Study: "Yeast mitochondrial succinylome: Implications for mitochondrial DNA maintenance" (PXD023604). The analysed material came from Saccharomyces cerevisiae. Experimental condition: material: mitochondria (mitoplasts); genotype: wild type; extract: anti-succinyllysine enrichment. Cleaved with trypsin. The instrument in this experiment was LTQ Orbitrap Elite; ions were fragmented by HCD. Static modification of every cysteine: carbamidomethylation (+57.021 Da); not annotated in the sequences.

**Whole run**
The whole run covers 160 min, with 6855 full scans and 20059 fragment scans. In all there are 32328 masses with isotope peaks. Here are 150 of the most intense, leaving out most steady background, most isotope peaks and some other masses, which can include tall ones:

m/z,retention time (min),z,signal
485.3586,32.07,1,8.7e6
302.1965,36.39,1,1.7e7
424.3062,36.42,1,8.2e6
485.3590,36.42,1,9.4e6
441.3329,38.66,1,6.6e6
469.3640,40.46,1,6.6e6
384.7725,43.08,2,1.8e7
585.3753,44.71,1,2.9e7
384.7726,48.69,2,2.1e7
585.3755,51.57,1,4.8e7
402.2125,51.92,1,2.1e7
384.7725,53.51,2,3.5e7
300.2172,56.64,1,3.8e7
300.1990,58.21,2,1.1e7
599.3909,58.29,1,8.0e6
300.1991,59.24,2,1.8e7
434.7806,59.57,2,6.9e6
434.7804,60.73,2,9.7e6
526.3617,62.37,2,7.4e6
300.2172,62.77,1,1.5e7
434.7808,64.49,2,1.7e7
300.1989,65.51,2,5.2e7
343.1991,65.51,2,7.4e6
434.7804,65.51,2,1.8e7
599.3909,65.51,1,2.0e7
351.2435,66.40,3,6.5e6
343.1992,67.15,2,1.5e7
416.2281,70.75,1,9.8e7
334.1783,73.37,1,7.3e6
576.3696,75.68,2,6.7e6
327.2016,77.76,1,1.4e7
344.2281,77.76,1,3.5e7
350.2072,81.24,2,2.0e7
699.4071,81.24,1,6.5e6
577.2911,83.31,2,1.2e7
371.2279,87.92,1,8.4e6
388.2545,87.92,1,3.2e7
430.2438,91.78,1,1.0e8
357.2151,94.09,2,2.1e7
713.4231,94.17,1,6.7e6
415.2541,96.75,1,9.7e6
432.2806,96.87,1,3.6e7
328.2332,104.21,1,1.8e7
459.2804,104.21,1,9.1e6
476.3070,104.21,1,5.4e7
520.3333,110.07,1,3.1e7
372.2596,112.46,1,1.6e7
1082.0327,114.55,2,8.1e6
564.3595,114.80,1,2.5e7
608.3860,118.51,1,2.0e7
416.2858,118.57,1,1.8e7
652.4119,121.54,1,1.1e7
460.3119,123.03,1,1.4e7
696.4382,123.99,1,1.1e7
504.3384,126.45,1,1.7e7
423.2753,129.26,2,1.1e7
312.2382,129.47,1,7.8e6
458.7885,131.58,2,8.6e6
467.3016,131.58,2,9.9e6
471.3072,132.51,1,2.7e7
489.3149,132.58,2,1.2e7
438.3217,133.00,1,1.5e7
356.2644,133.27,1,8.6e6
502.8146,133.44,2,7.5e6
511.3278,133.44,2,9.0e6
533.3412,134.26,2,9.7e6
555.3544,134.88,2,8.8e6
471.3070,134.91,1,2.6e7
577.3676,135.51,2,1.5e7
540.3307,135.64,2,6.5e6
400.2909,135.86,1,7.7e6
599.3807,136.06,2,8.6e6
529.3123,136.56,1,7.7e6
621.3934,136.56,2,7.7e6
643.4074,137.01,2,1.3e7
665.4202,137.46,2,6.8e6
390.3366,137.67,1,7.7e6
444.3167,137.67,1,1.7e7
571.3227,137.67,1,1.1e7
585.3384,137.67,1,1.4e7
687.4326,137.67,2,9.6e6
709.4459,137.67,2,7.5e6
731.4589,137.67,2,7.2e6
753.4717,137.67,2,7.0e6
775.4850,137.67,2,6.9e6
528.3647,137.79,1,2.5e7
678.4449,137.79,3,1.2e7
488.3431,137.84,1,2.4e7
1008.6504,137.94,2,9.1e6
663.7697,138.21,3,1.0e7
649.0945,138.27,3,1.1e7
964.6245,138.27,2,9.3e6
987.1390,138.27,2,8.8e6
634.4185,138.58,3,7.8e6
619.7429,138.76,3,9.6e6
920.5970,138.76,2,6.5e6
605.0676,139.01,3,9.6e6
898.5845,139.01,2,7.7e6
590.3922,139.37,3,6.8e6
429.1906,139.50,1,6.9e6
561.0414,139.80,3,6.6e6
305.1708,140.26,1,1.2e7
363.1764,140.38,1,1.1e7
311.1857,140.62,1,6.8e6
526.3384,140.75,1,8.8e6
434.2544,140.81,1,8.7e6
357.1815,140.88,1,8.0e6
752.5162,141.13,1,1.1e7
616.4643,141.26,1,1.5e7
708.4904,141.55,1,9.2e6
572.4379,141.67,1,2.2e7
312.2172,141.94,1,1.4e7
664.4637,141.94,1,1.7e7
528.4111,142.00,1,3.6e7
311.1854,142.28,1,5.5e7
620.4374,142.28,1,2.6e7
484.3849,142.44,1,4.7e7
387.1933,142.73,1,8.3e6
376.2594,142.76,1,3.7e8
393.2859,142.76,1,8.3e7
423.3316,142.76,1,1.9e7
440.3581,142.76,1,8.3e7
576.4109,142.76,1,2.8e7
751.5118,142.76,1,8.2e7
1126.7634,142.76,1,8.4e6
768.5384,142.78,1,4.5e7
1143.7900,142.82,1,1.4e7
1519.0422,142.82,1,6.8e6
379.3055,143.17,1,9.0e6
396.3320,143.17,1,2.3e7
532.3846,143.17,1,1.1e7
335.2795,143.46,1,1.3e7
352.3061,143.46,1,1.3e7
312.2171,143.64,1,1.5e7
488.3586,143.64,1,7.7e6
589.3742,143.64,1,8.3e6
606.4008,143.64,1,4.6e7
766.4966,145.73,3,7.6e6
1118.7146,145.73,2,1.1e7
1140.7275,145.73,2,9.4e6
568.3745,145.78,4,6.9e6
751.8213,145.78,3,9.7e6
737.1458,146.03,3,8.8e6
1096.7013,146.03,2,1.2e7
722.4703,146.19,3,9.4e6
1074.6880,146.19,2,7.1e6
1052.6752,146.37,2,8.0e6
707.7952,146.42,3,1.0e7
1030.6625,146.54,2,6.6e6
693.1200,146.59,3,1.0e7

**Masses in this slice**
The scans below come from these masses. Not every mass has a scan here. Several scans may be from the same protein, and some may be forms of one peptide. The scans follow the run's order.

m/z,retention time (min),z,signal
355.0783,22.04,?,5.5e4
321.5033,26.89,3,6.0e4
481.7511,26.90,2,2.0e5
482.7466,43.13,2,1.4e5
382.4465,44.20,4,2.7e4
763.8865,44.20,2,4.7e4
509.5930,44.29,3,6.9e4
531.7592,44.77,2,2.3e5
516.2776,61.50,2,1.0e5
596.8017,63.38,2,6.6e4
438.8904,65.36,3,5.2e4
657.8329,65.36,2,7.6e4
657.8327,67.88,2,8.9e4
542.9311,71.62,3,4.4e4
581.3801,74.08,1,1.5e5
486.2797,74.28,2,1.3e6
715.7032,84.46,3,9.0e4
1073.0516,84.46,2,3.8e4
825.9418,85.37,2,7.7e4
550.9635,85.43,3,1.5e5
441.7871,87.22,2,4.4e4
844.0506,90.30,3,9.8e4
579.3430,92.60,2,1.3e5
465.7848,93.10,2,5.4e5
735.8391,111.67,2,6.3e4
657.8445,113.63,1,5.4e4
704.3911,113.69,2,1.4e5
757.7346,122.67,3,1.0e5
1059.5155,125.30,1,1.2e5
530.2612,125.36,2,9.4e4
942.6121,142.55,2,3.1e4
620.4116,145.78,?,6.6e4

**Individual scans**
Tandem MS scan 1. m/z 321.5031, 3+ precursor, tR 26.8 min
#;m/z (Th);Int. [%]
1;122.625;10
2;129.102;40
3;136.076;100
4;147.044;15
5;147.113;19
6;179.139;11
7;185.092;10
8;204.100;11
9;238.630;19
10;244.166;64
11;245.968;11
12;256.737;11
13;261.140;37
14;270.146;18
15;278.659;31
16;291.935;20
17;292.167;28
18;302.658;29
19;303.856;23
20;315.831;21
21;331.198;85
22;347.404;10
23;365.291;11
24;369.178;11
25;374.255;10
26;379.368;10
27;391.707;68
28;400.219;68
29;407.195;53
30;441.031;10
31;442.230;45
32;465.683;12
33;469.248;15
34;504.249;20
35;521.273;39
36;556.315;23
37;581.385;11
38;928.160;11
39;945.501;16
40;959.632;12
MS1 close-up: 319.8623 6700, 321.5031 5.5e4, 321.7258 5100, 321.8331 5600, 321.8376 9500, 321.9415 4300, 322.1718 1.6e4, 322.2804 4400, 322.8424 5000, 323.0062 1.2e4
Rank 1: YKDPQSPK (prob. 99%)
Fragment assignments: {"y1-H2O": 129.102, "Imm-Y": 136.076, "y1": 147.113, "internal SP": 185.092, "b3++": 204.100, "y2": 244.166, "y5-NH3++": 270.146, "y5++": 278.659, "b2": 292.167, "parent-NH3+++": 315.831, "y3": 331.198, "y7-NH3++": 391.707, "y7++": 400.219, "b3": 407.195, "y4-NH3": 442.230, "b4": 504.249, "y5": 556.315}

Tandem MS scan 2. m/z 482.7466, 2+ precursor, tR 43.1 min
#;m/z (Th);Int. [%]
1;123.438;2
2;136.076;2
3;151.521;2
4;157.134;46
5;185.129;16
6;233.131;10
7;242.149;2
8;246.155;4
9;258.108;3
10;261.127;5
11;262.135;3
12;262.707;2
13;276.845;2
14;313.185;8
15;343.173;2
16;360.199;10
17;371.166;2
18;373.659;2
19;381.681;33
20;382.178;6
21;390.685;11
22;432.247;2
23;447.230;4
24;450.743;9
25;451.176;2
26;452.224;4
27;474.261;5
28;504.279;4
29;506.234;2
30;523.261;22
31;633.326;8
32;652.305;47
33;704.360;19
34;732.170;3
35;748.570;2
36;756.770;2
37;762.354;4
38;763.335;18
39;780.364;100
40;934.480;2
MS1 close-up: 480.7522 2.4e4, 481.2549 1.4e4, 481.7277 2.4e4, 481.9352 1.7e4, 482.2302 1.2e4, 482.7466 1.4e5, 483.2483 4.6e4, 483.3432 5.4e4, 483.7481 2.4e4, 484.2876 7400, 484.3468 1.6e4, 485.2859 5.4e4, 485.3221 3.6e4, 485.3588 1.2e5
Rank 1: AIQEYNAR (prob. 99%)
Fragment assignments: {"Imm-Y": 136.076, "a2": 157.134, "b2": 185.129, "internal IQ": 242.149, "y2": 246.155, "internal QE": 258.108, "y4++": 262.135, "b3": 313.185, "y3-NH3": 343.173, "y3": 360.199, "y6-H2O++": 381.681, "y6++": 390.685, "y7++": 447.230, "y4-NH3": 506.234, "y4": 523.261, "y5": 652.305, "y6-H2O": 762.354, "y6-NH3": 763.335, "y6": 780.364}

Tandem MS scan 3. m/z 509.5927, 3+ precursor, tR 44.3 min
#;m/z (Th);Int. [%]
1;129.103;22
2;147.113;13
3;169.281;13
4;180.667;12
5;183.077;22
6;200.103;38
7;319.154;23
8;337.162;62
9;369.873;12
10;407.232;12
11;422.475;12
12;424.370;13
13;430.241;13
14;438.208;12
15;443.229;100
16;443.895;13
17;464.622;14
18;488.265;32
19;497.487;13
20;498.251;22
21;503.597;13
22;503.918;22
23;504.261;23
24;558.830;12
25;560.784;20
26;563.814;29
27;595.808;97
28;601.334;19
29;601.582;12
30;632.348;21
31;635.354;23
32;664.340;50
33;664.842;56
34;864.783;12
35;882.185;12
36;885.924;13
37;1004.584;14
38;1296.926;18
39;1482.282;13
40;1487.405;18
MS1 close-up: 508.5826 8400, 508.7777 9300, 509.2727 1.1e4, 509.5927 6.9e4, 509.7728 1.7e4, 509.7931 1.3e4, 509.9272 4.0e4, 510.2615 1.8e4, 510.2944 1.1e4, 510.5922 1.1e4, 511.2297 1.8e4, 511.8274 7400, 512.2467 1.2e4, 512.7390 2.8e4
Rank 1: AQHPDKSQLDLM[+15.9949]K (prob. 85%); or something else (prob. 15%)
Fragment assignments: {"y1-H2O": 129.103, "y1": 147.113, "b2-NH3": 183.077, "b2": 200.103, "b3-H2O": 319.154, "b3": 337.162, "y3": 407.232, "b8-NH3++": 438.208, "y11+++": 443.229, "parent-CH4SO+++": 488.265, "parent-H2O+++": 503.597, "parent-NH3+++": 503.918, "y10-CH4SO++": 563.814, "y10++": 595.808, "y5": 635.354, "y11++": 664.340, "y11++ isotope": 664.842}

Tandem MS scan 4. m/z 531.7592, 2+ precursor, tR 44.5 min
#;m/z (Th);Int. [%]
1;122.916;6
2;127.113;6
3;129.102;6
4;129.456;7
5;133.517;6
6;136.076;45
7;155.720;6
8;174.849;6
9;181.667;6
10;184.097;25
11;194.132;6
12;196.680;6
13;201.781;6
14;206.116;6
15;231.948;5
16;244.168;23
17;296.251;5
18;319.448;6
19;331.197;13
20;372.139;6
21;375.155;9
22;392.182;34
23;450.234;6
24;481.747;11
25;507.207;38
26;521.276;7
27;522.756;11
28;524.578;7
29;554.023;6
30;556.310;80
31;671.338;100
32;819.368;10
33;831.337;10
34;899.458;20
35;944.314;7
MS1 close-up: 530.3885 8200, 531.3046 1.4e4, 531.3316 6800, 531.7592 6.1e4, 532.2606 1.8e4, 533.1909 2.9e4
Compared with scan 1, this peptide measures about 100.02 Da heavier. Recurring here: scan 1's y2, y3 and y5. Shifted by that mass, divided by the ion's charge: that scan's b2 to 392.182, b3 to 507.207, y7++ to 450.234.
Rank 1: YK[+100.0160]DPQSPK (prob. 99%)
Fragment assignments: {"y1-H2O": 129.102, "Imm-Y": 136.076, "y2": 244.168, "y3": 331.197, "b2-NH3": 375.155, "b2": 392.182, "y7++": 450.234, "b3": 507.207, "parent-H2O++": 522.756, "y5": 556.310, "y6": 671.338, "b6": 819.368, "y7": 899.458}

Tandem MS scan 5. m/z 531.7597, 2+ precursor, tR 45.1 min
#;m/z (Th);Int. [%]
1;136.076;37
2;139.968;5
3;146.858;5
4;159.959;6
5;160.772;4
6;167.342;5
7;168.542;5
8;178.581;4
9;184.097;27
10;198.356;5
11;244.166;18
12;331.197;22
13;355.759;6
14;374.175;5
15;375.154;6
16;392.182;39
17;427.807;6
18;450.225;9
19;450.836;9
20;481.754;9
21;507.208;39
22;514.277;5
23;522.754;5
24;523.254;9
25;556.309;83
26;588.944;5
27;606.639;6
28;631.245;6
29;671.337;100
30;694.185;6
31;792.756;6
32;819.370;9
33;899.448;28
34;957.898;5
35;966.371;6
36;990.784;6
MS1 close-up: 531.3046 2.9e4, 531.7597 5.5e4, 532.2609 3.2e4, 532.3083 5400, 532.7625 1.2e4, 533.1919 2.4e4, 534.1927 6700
Same precursor as scan 4. Shared peaks include scan 4's b2, b3, y2, y3, y5, y6, y7 and y7++.
Rank 1: YK[+100.0160]DPQSPK (prob. 99%)
Fragment assignments: {"Imm-Y": 136.076, "y2": 244.166, "y3": 331.197, "b2-H2O": 374.175, "b2-NH3": 375.154, "b2": 392.182, "y7++": 450.225, "b3": 507.208, "parent-H2O++": 522.754, "y5": 556.309, "y6": 671.337, "y7": 899.448}

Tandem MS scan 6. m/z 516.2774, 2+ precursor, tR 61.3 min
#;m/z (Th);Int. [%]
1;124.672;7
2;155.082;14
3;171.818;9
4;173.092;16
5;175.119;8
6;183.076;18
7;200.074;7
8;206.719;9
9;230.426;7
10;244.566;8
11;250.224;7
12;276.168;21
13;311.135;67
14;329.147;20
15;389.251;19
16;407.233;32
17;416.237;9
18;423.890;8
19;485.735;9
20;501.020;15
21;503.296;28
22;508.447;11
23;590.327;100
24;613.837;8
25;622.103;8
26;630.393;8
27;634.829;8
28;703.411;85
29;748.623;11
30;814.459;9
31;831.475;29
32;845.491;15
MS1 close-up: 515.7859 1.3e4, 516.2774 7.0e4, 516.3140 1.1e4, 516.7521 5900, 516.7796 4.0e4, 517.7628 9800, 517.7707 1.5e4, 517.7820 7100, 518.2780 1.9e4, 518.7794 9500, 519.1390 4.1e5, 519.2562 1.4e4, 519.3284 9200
Rank 1: EAQLSNITR (prob. 99%)
Fragment assignments: {"a2": 173.092, "y1": 175.119, "b2-H2O": 183.076, "y2": 276.168, "b3-H2O": 311.135, "b3": 329.147, "y3": 389.251, "y7-H2O++": 407.233, "y7++": 416.237, "y4": 503.296, "y5": 590.327, "y6": 703.411, "y7": 831.475}

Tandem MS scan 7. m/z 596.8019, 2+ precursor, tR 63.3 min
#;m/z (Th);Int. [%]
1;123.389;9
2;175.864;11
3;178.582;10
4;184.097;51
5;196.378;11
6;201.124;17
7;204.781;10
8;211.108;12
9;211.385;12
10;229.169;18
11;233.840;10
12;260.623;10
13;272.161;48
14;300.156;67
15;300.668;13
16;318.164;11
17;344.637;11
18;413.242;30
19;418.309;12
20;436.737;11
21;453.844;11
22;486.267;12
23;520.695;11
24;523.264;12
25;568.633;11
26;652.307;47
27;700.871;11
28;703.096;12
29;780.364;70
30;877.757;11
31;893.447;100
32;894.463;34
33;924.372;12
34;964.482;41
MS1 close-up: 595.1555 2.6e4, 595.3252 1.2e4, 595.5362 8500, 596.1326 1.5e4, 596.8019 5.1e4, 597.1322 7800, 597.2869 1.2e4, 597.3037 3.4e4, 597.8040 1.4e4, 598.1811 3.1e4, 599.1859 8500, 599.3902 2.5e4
Against scan 2, the neutral mass is about 228.11 Da heavier. Shared peaks include that scan's y4, y5 and y6. Shifted by that mass: scan 2's b2 to 413.242 (b3 here).
Rank 1: K[+100.0160]AIQEYNAR (prob. 99%)
Fragment assignments: {"a1": 201.124, "a2": 272.161, "b2": 300.156, "b3": 413.242, "y4": 523.264, "y5": 652.307, "y6": 780.364, "y7": 893.447, "y8": 964.482}

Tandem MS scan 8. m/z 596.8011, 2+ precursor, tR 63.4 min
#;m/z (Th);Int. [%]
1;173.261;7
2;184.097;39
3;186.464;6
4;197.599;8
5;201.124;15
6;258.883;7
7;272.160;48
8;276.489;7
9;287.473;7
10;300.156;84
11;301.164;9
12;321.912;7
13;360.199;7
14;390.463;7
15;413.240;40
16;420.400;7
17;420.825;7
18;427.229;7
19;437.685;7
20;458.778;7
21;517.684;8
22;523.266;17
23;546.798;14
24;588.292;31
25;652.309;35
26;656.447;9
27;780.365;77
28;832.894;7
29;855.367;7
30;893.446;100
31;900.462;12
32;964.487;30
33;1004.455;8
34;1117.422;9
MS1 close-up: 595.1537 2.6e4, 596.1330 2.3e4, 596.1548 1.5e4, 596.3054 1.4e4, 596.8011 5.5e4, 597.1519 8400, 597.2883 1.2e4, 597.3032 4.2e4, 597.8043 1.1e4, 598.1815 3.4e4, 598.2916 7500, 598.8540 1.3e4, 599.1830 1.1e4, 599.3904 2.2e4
The same precursor as scan 7 and at about the same time. The peaks in common include scan 7's b2, b3, y4, y5, y6, y7 and y8.
Rank 1: K[+100.0160]AIQEYNAR (prob. 99%)
Fragment assignments: {"a1": 201.124, "a2": 272.160, "b2": 300.156, "y3": 360.199, "b3": 413.240, "y4": 523.266, "parent-NH3++": 588.292, "y5": 652.309, "y6": 780.365, "y7": 893.446, "y8": 964.487}

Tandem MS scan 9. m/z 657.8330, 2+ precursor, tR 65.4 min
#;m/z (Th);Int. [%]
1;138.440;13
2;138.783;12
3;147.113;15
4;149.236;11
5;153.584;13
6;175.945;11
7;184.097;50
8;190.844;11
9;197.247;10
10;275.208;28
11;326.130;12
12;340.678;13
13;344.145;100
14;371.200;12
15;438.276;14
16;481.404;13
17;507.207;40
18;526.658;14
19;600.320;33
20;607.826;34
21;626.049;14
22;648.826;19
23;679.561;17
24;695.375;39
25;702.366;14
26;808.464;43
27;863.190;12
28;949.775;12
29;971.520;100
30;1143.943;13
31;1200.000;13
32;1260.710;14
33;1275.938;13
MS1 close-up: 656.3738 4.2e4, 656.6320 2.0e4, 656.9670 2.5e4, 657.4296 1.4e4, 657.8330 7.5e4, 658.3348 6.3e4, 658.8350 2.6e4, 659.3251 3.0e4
Rank 1: DK[+100.0160]YIQEYKK (prob. 99%)
Fragment assignments: {"y1": 147.113, "y2": 275.208, "b2-H2O": 326.130, "b2": 344.145, "y3": 438.276, "b3": 507.207, "y8++": 600.320, "parent-H2O++": 648.826, "y5": 695.375, "y6": 808.464, "y7": 971.520}

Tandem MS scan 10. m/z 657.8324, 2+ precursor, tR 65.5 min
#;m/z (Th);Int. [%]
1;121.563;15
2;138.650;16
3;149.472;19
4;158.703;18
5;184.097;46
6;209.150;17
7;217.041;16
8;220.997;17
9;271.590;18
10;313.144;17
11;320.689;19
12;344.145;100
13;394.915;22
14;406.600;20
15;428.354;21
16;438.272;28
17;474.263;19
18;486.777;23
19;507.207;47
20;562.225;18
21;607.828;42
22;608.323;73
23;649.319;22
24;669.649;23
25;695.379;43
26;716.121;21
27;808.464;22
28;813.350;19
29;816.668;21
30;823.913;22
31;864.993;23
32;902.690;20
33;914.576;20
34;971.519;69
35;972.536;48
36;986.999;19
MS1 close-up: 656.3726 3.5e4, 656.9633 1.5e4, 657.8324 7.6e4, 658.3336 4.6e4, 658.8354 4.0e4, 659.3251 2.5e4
The same precursor as scan 9 and at about the same time. The peaks in common include scan 9's b2, b3, y3, y5, y6 and y7.
Rank 1: DK[+100.0160]YIQEYKK (prob. 95%)
Fragment assignments: {"b2": 344.145, "y3": 438.272, "b3": 507.207, "parent-NH3++": 649.319, "y5": 695.379, "y6": 808.464, "y7": 971.519}

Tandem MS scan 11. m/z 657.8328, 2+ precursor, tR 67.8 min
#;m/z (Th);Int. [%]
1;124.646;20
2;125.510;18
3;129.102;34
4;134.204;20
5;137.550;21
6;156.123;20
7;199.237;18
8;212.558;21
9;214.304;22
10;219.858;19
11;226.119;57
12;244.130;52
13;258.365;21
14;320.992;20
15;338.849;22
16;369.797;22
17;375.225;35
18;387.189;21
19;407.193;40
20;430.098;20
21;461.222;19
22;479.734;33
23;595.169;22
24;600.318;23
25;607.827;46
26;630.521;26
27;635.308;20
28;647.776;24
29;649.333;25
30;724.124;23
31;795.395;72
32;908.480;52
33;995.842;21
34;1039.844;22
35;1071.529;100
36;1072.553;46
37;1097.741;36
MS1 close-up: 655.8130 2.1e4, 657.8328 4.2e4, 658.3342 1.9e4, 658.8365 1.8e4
Rank 1: DKYIQEYK[+100.0160]K (prob. 70%); or DKYIQEYKK[+100.0160] (prob. 25%)
Fragment assignments for the first candidate: {"y1-H2O": 129.102, "b2-H2O": 226.119, "b2": 244.130, "y2": 375.225, "b3": 407.193, "y8++": 600.318, "y5": 795.395, "y6": 908.480, "y7": 1071.529}

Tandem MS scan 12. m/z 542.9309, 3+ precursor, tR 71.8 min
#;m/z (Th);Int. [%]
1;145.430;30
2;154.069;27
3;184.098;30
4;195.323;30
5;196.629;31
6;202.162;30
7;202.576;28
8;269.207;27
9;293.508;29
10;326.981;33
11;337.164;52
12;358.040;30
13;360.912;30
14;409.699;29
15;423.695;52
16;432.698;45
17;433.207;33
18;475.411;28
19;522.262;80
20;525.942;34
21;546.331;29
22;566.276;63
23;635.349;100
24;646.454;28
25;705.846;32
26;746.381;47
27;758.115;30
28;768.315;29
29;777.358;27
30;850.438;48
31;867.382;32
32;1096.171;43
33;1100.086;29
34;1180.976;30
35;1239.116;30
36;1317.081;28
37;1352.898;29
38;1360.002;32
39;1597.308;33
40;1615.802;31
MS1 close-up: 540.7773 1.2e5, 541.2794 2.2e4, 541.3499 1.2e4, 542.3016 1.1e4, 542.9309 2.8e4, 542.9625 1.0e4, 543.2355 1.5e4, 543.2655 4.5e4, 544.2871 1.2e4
Rank 1: AQHPDK[+100.0160]SQLDLM[+15.9949]K (prob. 40%); or something else (prob. 60%)
Fragment assignments: {"b3": 337.164, "b7-H2O++": 423.695, "b7++": 432.698, "y4": 522.262, "y5": 635.349, "y6-NH3": 746.381, "b6": 777.358, "y7": 850.438}

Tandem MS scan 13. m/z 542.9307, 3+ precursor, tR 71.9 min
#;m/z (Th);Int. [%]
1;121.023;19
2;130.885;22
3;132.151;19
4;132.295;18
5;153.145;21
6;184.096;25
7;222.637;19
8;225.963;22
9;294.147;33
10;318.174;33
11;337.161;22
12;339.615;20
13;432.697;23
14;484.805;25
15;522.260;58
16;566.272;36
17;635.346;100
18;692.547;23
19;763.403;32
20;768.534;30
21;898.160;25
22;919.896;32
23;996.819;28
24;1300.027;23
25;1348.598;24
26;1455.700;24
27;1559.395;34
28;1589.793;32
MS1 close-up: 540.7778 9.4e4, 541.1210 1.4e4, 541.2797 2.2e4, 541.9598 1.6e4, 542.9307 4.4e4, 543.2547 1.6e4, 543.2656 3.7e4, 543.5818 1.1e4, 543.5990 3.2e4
Rank 1: AQHPDK[+100.0160]SQLDLM[+15.9949]K (prob. 40%); or something else (prob. 60%)
Fragment assignments: {"y2": 294.147, "y5++": 318.174, "b3": 337.161, "b7++": 432.697, "y4": 522.260, "y5": 635.346, "y6": 763.403}

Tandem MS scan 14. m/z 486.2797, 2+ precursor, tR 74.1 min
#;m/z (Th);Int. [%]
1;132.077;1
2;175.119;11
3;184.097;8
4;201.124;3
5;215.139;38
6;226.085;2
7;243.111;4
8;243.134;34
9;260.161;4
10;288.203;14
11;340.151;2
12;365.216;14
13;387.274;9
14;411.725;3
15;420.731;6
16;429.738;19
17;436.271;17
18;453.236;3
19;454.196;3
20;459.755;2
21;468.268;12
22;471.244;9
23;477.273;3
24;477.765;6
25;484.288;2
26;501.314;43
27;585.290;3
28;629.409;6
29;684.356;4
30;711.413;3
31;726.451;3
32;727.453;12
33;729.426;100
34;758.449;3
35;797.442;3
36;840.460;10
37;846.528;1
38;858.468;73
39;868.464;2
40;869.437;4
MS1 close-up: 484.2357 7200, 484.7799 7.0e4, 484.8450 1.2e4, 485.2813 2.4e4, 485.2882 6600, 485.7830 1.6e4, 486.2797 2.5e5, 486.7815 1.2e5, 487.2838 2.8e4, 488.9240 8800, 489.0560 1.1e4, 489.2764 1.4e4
Rank 1: IEK[+100.0160]NVLR (prob. 99%)
Fragment assignments: {"y1": 175.119, "a2": 215.139, "b2": 243.134, "y2": 288.203, "y5++": 365.216, "y3": 387.274, "y6-H2O++": 420.731, "y6++": 429.738, "b3-H2O": 453.236, "b3": 471.244, "parent-H2O++": 477.273, "parent-NH3++": 477.765, "y4-NH3": 484.288, "y4": 501.314, "b4": 585.290, "b5": 684.356, "y5": 729.426, "b6": 797.442, "y6-H2O": 840.460, "y6": 858.468}

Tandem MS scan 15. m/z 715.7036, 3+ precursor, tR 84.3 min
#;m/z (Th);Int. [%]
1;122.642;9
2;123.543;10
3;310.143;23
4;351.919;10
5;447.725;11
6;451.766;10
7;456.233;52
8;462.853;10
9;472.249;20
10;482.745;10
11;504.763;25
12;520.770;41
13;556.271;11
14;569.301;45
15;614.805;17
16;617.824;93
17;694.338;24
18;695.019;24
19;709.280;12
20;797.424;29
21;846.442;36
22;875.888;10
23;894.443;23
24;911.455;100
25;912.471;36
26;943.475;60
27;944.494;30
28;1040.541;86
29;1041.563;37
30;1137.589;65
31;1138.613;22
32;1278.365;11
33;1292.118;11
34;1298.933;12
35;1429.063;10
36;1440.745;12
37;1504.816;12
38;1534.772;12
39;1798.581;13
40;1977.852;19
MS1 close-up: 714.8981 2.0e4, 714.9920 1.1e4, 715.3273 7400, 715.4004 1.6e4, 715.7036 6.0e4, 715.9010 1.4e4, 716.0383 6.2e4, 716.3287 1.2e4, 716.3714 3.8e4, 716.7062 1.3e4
Rank 1: APTASQLQNPPPPPSTTK[+100.0160]GR (prob. 90%)
Fragment assignments: {"y8++": 472.249, "y9++": 520.770, "b6": 556.271, "y10++": 569.301, "y11++": 617.824, "b8": 797.424, "y7": 846.442, "b9-NH3": 894.443, "b9": 911.455, "y8": 943.475, "y9": 1040.541, "y10": 1137.589}

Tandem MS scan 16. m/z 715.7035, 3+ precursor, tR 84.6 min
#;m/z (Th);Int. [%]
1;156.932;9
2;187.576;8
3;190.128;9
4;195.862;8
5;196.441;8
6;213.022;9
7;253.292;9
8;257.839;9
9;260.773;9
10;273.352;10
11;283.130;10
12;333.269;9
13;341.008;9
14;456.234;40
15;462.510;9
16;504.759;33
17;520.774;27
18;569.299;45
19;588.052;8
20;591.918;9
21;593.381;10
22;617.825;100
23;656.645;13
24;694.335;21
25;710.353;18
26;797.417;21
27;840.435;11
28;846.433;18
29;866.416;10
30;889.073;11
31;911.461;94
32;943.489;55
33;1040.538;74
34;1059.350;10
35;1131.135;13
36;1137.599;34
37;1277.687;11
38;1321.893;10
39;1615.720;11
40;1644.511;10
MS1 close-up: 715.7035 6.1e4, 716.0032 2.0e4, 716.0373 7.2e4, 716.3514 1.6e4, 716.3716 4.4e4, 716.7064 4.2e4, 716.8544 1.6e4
The same precursor as scan 15 and at about the same time. The peaks in common include that scan's b9, y7, y8, y9, y9++, y10, y10++ and y11++.
Rank 1: APTASQLQNPPPPPSTTK[+100.0160]GR (prob. 90%)
Fragment assignments: {"y9++": 520.774, "y10++": 569.299, "y11++": 617.825, "b8": 797.417, "y7": 846.433, "b9": 911.461, "y8": 943.489, "y9": 1040.538, "y10": 1137.599}

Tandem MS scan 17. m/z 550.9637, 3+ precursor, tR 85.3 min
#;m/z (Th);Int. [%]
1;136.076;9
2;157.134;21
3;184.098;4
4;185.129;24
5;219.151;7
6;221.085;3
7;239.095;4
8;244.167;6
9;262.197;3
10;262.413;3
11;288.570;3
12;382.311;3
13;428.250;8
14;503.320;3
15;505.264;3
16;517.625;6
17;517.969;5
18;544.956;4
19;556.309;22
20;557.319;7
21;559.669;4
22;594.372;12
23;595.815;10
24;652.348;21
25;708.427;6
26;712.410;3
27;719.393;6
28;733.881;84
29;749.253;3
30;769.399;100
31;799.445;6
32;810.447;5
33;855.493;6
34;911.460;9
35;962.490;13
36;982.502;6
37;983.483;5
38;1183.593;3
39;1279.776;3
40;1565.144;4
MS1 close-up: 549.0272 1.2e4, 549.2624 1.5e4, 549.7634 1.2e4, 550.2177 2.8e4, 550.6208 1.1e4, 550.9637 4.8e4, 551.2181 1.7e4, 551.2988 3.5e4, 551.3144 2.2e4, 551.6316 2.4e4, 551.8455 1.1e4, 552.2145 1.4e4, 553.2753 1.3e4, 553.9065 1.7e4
Rank 1: IAYLK[+100.0160]YKDPQSPK (prob. 98%)
Fragment assignments: {"Imm-Y": 136.076, "a2": 157.134, "b2": 185.129, "y2": 244.167, "internal YLK[+100.0160]": 505.264, "parent-H2O+++": 544.956, "y5": 556.309, "y9++": 595.815, "y10++": 652.348, "y11++": 733.881, "y12++": 769.399, "y7": 799.445, "y8": 962.490}

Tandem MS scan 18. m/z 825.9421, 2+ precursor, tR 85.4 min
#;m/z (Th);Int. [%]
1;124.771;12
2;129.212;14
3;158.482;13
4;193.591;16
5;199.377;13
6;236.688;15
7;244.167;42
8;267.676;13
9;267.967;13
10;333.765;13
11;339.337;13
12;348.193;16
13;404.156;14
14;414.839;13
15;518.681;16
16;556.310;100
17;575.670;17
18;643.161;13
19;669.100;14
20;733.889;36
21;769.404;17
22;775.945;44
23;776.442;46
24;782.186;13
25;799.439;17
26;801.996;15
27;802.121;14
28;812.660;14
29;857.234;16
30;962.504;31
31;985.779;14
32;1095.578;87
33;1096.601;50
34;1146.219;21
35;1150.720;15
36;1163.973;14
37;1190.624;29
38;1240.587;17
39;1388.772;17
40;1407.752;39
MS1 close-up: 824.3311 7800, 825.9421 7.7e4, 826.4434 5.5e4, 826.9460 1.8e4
Same neutral mass as scan 17, at another charge and at about the same time. Shared peaks include that scan's y2, y5, y7, y8, y11++ and y12++.
Rank 1: IAYLK[+100.0160]YKDPQSPK (prob. 99%)
Fragment assignments: {"y2": 244.167, "b3": 348.193, "y5": 556.310, "y11++": 733.889, "y12++": 769.404, "y7": 799.439, "y8": 962.504, "b8": 1095.578, "y9": 1190.624, "b11": 1407.752}

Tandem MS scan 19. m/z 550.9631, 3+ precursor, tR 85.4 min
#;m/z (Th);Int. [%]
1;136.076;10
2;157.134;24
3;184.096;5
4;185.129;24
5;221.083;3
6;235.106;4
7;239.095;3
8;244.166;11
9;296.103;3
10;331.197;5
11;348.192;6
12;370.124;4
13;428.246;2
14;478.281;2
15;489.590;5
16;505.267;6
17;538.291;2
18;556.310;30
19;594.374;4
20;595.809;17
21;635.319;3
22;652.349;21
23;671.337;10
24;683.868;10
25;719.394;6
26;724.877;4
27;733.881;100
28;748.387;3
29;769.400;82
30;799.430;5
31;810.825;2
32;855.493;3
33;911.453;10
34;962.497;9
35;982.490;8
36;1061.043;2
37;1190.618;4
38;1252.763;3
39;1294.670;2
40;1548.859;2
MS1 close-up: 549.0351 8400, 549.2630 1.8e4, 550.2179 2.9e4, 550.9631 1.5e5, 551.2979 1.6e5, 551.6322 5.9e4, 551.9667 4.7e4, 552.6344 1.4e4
The same precursor as scan 17 and at about the same time. Shared peaks include that scan's y2, y5, y7, y8, y9++, y10++, y11++ and y12++.
Rank 1: IAYLK[+100.0160]YKDPQSPK (prob. 99%)
Fragment assignments: {"Imm-Y": 136.076, "a2": 157.134, "b2": 185.129, "internal AY": 235.106, "y2": 244.166, "y3": 331.197, "b3": 348.192, "y11+++": 489.590, "internal YLK[+100.0160]": 505.267, "y5": 556.310, "y9++": 595.809, "y10++": 652.349, "y6": 671.337, "y11-H2O++": 724.877, "y11++": 733.881, "y12++": 769.400, "y7": 799.430, "y8": 962.497}

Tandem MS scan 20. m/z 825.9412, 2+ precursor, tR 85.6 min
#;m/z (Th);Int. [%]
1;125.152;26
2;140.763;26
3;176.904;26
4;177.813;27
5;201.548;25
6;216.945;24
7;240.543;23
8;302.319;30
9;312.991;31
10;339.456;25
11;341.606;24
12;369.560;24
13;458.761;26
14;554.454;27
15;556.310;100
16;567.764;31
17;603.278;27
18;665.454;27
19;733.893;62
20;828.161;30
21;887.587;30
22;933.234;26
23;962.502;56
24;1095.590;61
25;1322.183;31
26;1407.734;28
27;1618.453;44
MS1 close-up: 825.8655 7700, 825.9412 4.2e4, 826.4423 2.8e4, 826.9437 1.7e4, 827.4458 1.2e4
Same neutral mass as scan 19, at another charge and at about the same time. Shared peaks include scan 19's y5, y8 and y11++.
Rank 1: IAYLK[+100.0160]YKDPQSPK (prob. 90%)
Fragment assignments: {"y5": 556.310, "y11++": 733.893, "y8": 962.502, "b8": 1095.590, "b11": 1407.734}

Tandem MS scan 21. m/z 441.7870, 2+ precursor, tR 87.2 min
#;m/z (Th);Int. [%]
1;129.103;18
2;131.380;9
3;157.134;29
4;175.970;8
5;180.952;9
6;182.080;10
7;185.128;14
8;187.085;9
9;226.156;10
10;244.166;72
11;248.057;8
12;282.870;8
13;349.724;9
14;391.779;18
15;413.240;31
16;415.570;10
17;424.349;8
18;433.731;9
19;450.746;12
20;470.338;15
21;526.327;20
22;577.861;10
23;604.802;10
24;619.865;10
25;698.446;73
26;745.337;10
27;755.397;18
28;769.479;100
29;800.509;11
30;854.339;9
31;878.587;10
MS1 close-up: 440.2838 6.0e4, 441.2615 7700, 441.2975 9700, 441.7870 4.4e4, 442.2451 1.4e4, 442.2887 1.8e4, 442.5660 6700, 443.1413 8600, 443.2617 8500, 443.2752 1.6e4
Rank 1: IAK[+100.0160]LLPK (prob. 99%)
Fragment assignments: {"y1-H2O": 129.103, "a2": 157.134, "b2": 185.128, "y2-H2O": 226.156, "y2": 244.166, "y5++": 349.724, "b3": 413.240, "y4": 470.338, "b4": 526.327, "y5": 698.446, "y6": 769.479}

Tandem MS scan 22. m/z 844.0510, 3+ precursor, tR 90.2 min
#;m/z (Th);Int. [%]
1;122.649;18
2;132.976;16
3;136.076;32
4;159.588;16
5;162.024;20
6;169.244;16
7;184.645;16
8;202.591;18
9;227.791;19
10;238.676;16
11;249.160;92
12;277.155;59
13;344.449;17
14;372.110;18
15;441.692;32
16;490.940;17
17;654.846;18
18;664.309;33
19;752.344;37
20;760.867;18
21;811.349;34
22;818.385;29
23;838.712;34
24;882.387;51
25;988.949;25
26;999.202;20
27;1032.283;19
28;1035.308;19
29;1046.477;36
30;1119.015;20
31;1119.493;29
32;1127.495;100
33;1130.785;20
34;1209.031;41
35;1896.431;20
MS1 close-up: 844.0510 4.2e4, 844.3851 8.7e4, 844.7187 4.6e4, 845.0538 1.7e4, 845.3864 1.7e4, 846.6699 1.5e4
Rank 1: IYYNELK[+100.0160]HGSNTQAM[+15.9949]IDNM[+15.9949]R (prob. 90%)
Fragment assignments: {"Imm-Y": 136.076, "a2": 249.160, "b2": 277.155, "y7++": 441.692, "y5": 664.309, "b12-NH3++": 752.344, "b12++": 760.867, "y6": 811.349, "y7-CH4SO": 818.385, "y7": 882.387, "y16++": 988.949, "y18++": 1127.495, "y19++": 1209.031}

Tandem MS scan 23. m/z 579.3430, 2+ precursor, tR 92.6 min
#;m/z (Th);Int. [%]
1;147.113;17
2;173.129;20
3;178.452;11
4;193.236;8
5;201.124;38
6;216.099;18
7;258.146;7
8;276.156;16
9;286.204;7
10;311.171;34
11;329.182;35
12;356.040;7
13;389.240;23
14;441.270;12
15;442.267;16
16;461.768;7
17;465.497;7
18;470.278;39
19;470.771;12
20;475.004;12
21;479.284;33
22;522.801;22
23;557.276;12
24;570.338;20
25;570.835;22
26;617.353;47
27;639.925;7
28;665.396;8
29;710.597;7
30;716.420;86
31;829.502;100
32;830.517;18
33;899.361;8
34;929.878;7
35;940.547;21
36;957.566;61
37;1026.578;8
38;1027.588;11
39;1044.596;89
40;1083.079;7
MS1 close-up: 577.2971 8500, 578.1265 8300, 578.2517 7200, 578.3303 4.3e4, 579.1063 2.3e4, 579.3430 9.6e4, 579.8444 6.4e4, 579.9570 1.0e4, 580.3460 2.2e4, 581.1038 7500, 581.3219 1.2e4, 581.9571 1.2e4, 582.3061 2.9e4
Rank 1: LSQLVK[+100.0160]IEK (prob. 99%)
Fragment assignments: {"y1": 147.113, "a2": 173.129, "b2": 201.124, "internal SQ": 216.099, "y2-H2O": 258.146, "y2": 276.156, "b3-H2O": 311.171, "b3": 329.182, "y3": 389.240, "internal LVK[+100.0160]": 441.270, "b4": 442.267, "y7-H2O++": 470.278, "y7-NH3++": 470.771, "y7++": 479.284, "y8++": 522.801, "parent-H2O++": 570.338, "parent-NH3++": 570.835, "y4": 617.353, "y5": 716.420, "y6": 829.502, "y7": 957.566, "y8-H2O": 1026.578, "y8": 1044.596}

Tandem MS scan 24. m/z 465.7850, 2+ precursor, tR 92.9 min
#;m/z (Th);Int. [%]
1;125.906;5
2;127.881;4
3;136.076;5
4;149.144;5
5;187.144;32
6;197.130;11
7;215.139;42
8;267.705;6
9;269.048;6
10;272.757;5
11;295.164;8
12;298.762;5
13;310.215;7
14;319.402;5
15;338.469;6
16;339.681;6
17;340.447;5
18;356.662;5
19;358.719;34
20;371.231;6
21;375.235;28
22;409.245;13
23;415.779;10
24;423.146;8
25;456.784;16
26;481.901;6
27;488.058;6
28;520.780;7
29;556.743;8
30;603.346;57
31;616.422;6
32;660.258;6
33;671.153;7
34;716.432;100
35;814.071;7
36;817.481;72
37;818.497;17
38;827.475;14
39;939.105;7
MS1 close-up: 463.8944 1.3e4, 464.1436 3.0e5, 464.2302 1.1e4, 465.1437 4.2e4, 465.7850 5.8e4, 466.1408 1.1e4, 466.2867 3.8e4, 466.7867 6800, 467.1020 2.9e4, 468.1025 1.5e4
Rank 1: LTLK[+100.0160]SIR (prob. 95%)
Fragment assignments: {"a2": 187.144, "b2-H2O": 197.130, "b2": 215.139, "b3-H2O": 310.215, "y5++": 358.719, "y3": 375.235, "y6++": 409.245, "parent-H2O++": 456.784, "y4": 603.346, "y5": 716.432, "y6": 817.481}

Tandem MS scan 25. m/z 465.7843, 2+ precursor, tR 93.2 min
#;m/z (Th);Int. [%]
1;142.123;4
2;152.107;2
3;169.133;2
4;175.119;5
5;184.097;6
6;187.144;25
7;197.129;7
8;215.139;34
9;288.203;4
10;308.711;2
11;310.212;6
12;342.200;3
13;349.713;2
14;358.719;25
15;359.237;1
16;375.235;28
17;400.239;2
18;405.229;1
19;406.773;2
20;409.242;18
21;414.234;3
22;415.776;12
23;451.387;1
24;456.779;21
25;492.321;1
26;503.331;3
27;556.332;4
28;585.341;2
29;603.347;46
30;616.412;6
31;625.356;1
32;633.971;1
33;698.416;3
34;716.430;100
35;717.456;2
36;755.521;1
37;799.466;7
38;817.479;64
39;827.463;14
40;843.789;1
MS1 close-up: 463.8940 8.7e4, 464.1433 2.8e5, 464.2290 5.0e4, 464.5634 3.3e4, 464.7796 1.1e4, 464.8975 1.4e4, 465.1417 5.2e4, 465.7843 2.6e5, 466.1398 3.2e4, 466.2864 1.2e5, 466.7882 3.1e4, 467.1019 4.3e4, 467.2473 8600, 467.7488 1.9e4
The same precursor as scan 24 and at about the same time. The peaks in common include scan 24's b2, y3, y4, y5, y5++, y6 and y6++.
Rank 1: LTLK[+100.0160]SIR (prob. 99%)
Fragment assignments: {"y1": 175.119, "a2": 187.144, "b2-H2O": 197.129, "b2": 215.139, "y2": 288.203, "b3-H2O": 310.212, "internal LK[+100.0160]": 342.200, "y5-H2O++": 349.713, "y5++": 358.719, "y3": 375.235, "y6-H2O++": 400.239, "y6++": 409.242, "parent-H2O++": 456.779, "b4": 556.332, "y4-H2O": 585.341, "y4": 603.347, "b5-H2O": 625.356, "y5-H2O": 698.416, "y5": 716.430, "y6-H2O": 799.466, "y6": 817.479}

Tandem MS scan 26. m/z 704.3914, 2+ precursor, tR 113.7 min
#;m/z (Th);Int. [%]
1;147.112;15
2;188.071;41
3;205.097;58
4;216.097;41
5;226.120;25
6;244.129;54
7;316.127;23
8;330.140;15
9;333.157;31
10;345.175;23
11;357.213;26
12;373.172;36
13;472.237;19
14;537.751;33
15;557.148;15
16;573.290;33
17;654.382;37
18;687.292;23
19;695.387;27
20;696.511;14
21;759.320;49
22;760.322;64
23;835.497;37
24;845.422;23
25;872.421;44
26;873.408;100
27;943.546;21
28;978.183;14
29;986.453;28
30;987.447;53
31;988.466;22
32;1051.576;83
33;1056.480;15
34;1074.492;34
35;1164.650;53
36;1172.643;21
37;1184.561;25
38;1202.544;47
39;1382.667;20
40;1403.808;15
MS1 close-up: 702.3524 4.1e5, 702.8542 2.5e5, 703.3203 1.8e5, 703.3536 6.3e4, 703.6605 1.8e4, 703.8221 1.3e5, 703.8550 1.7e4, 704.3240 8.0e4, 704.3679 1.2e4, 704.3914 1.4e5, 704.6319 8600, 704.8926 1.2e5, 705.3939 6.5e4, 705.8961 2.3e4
Rank 1: DKITDK[+100.0160]IAYLK (prob. 75%); or DKITDKIAYLK[+100.0160] (prob. 15%)
Fragment assignments for the first candidate: {"y1": 147.112, "b2-H2O": 226.120, "b2": 244.129, "b3": 357.213, "b5": 573.290, "parent-H2O++": 695.387, "y6": 835.497, "y8": 1051.576, "y9": 1164.650}

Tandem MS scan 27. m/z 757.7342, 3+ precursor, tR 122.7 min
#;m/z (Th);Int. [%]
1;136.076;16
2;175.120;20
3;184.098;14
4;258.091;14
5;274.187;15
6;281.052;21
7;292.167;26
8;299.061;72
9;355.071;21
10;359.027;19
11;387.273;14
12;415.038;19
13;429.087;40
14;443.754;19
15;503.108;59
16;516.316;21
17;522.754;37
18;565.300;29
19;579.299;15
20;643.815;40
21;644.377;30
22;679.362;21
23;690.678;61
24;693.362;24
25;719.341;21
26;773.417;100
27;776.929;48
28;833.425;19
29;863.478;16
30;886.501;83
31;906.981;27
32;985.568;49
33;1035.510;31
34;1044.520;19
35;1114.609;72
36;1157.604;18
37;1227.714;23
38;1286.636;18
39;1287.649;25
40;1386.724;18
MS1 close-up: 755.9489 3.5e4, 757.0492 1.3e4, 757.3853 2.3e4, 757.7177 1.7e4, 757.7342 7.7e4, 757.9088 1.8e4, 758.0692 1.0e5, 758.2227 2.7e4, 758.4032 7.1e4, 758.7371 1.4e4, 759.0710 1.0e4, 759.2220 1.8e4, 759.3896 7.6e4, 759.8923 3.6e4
Rank 1: YKDPQSPK[+100.0160]IEVLEQELVR (prob. 99%)
Fragment assignments: {"Imm-Y": 136.076, "y1": 175.120, "y2": 274.187, "b2": 292.167, "y3": 387.273, "y7++": 443.754, "y4": 516.316, "b8++": 522.754, "b9++": 579.299, "b10++": 643.815, "y5": 644.377, "b11++": 693.362, "b6": 719.341, "y6": 773.417, "y12++": 776.929, "y7": 886.501, "y8": 985.568, "b8": 1044.520, "y9": 1114.609, "b9": 1157.604, "y10": 1227.714, "b10": 1286.636, "b10 isotope": 1287.649}

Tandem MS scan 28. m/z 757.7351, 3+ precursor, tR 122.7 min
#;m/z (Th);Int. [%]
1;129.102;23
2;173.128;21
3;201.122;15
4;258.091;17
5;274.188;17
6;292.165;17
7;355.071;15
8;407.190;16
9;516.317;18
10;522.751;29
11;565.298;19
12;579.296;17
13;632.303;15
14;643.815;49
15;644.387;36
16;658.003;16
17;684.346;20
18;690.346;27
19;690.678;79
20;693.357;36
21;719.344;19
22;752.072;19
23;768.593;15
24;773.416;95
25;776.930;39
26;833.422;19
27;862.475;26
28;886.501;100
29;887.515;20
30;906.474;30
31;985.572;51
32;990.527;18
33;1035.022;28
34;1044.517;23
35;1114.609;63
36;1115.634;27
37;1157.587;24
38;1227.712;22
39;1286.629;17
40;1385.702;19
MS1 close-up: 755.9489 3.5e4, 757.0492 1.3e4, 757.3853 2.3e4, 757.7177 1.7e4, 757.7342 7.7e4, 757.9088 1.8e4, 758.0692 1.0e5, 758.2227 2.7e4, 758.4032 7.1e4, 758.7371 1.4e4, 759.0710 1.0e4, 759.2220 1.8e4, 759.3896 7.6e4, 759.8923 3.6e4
Same precursor as scan 27 and at about the same time. The peaks in common include that scan's y2, y4, y6, y7, y8, y9, y10 and y12++.
Rank 1: YKDPQSPK[+100.0160]IEVLEQELVR (prob. 99%)
Fragment assignments: {"y2": 274.188, "b2": 292.165, "b3": 407.190, "y4": 516.317, "b8++": 522.751, "b9++": 579.296, "b5": 632.303, "b10++": 643.815, "b11-H2O++": 684.346, "b11++": 693.357, "b6": 719.344, "parent-NH3+++": 752.072, "y6": 773.416, "y12++": 776.930, "y7": 886.501, "y8": 985.572, "y16++": 990.527, "b8": 1044.517, "y9": 1114.609, "b9": 1157.587, "y10": 1227.712, "b10": 1286.629, "b11": 1385.702}

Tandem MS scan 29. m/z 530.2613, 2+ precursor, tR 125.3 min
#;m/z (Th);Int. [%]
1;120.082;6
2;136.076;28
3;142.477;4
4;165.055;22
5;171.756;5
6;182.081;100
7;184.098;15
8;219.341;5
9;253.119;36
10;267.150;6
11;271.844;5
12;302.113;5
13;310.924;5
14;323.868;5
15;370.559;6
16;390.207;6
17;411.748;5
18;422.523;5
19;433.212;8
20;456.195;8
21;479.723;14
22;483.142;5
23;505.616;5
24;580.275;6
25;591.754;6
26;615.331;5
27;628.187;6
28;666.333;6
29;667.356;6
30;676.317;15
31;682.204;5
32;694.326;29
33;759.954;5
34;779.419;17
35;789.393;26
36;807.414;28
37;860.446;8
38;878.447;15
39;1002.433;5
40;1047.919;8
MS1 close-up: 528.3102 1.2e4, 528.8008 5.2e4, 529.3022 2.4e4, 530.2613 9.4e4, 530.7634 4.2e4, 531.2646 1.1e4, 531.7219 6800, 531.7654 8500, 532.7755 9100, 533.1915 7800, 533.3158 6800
Rank 1: FFGK[+100.0160]GGLAY (prob. 90%)
Fragment assignments: {"Imm-F": 120.082, "Imm-Y": 136.076, "y1": 182.081, "y2": 253.119, "a2": 267.150, "internal FGK[+100.0160]": 433.212, "b4": 580.275, "b6-H2O": 676.317, "b6": 694.326, "b7-H2O": 789.393, "b7": 807.414, "b8-H2O": 860.446, "b8": 878.447}

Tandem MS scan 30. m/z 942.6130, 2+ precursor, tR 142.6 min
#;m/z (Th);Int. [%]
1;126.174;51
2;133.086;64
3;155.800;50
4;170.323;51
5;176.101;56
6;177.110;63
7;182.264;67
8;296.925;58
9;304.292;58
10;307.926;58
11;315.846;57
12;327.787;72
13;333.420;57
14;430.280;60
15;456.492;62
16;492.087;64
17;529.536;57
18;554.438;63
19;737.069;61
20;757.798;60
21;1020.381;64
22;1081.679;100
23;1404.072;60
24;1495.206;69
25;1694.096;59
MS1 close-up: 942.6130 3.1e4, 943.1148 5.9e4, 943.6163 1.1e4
Rank 1: unidentified

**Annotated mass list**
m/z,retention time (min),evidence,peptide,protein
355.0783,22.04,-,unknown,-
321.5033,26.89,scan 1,YKDPQSPK,PIL1
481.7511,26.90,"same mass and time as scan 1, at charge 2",YKDPQSPK,PIL1
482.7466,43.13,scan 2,AIQEYNAR,ABF2
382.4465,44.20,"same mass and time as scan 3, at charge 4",AQHPDKSQLDLM[+15.9949]K,ABF2
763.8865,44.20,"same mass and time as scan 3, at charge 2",AQHPDKSQLDLM[+15.9949]K,ABF2
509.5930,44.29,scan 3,AQHPDKSQLDLM[+15.9949]K,ABF2
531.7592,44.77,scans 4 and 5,YK[+100.0160]DPQSPK,PIL1
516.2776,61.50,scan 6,EAQLSNITR,PIL1 (or a close relative)
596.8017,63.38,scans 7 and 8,K[+100.0160]AIQEYNAR,ABF2
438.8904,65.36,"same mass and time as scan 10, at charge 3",DK[+100.0160]YIQEYKK,ABF2
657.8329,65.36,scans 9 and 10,DK[+100.0160]YIQEYKK,ABF2
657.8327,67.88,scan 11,DKYIQEYK[+100.0160]K (site uncertain),ABF2
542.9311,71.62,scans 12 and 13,AQHPDK[+100.0160]SQLDLM[+15.9949]K (only a guess),"ABF2, if the peptide is right"
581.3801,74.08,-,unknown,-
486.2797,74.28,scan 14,IEK[+100.0160]NVLR,PIL1
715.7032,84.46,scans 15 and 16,APTASQLQNPPPPPSTTK[+100.0160]GR,PIL1
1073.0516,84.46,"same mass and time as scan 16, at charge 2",APTASQLQNPPPPPSTTK[+100.0160]GR,PIL1
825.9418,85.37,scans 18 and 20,IAYLK[+100.0160]YKDPQSPK,PIL1
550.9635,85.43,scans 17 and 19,IAYLK[+100.0160]YKDPQSPK,PIL1
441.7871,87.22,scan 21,IAK[+100.0160]LLPK,HEM14
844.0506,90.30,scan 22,IYYNELK[+100.0160]HGSNTQAM[+15.9949]IDNM[+15.9949]R,HEM14
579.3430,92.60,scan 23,LSQLVK[+100.0160]IEK,PIL1
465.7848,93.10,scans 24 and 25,LTLK[+100.0160]SIR,PIL1
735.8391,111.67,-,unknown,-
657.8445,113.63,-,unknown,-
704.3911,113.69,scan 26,DKITDK[+100.0160]IAYLK (site uncertain),PIL1
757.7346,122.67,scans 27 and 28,YKDPQSPK[+100.0160]IEVLEQELVR,PIL1
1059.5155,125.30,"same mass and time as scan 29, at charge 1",FFGK[+100.0160]GGLAY,PIL1
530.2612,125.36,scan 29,FFGK[+100.0160]GGLAY,PIL1
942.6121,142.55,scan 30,unknown,-
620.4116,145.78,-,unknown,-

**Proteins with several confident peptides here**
- Scans 1, 4, 5, 6, 14, 15, 16, 17, 18, 19, 20, 23, 24, 25, 26, 27, 28 and 29: 10 peptides of Sphingolipid long chain base-responsive protein PIL1 (PIL1, P53252). These scans cover residues 12-40, 58-70, 127-133, 147-175 and 184-192 of its 339 residues. 1 of the peptides could also come from a close relative.
- Scans 2, 3, 7, 8, 9, 10 and 11: 4 peptides of ARS-binding factor 2, mitochondrial (ABF2, Q02486). These scans cover residues 136-148 and 163-179 of its 183 residues. Scans 12 and 13 may belong here too.
- Scans 21 and 22: 2 peptides of Protoporphyrinogen oxidase (HEM14, P40012). These scans cover residues 204-223 and 338-344 of its 539 residues.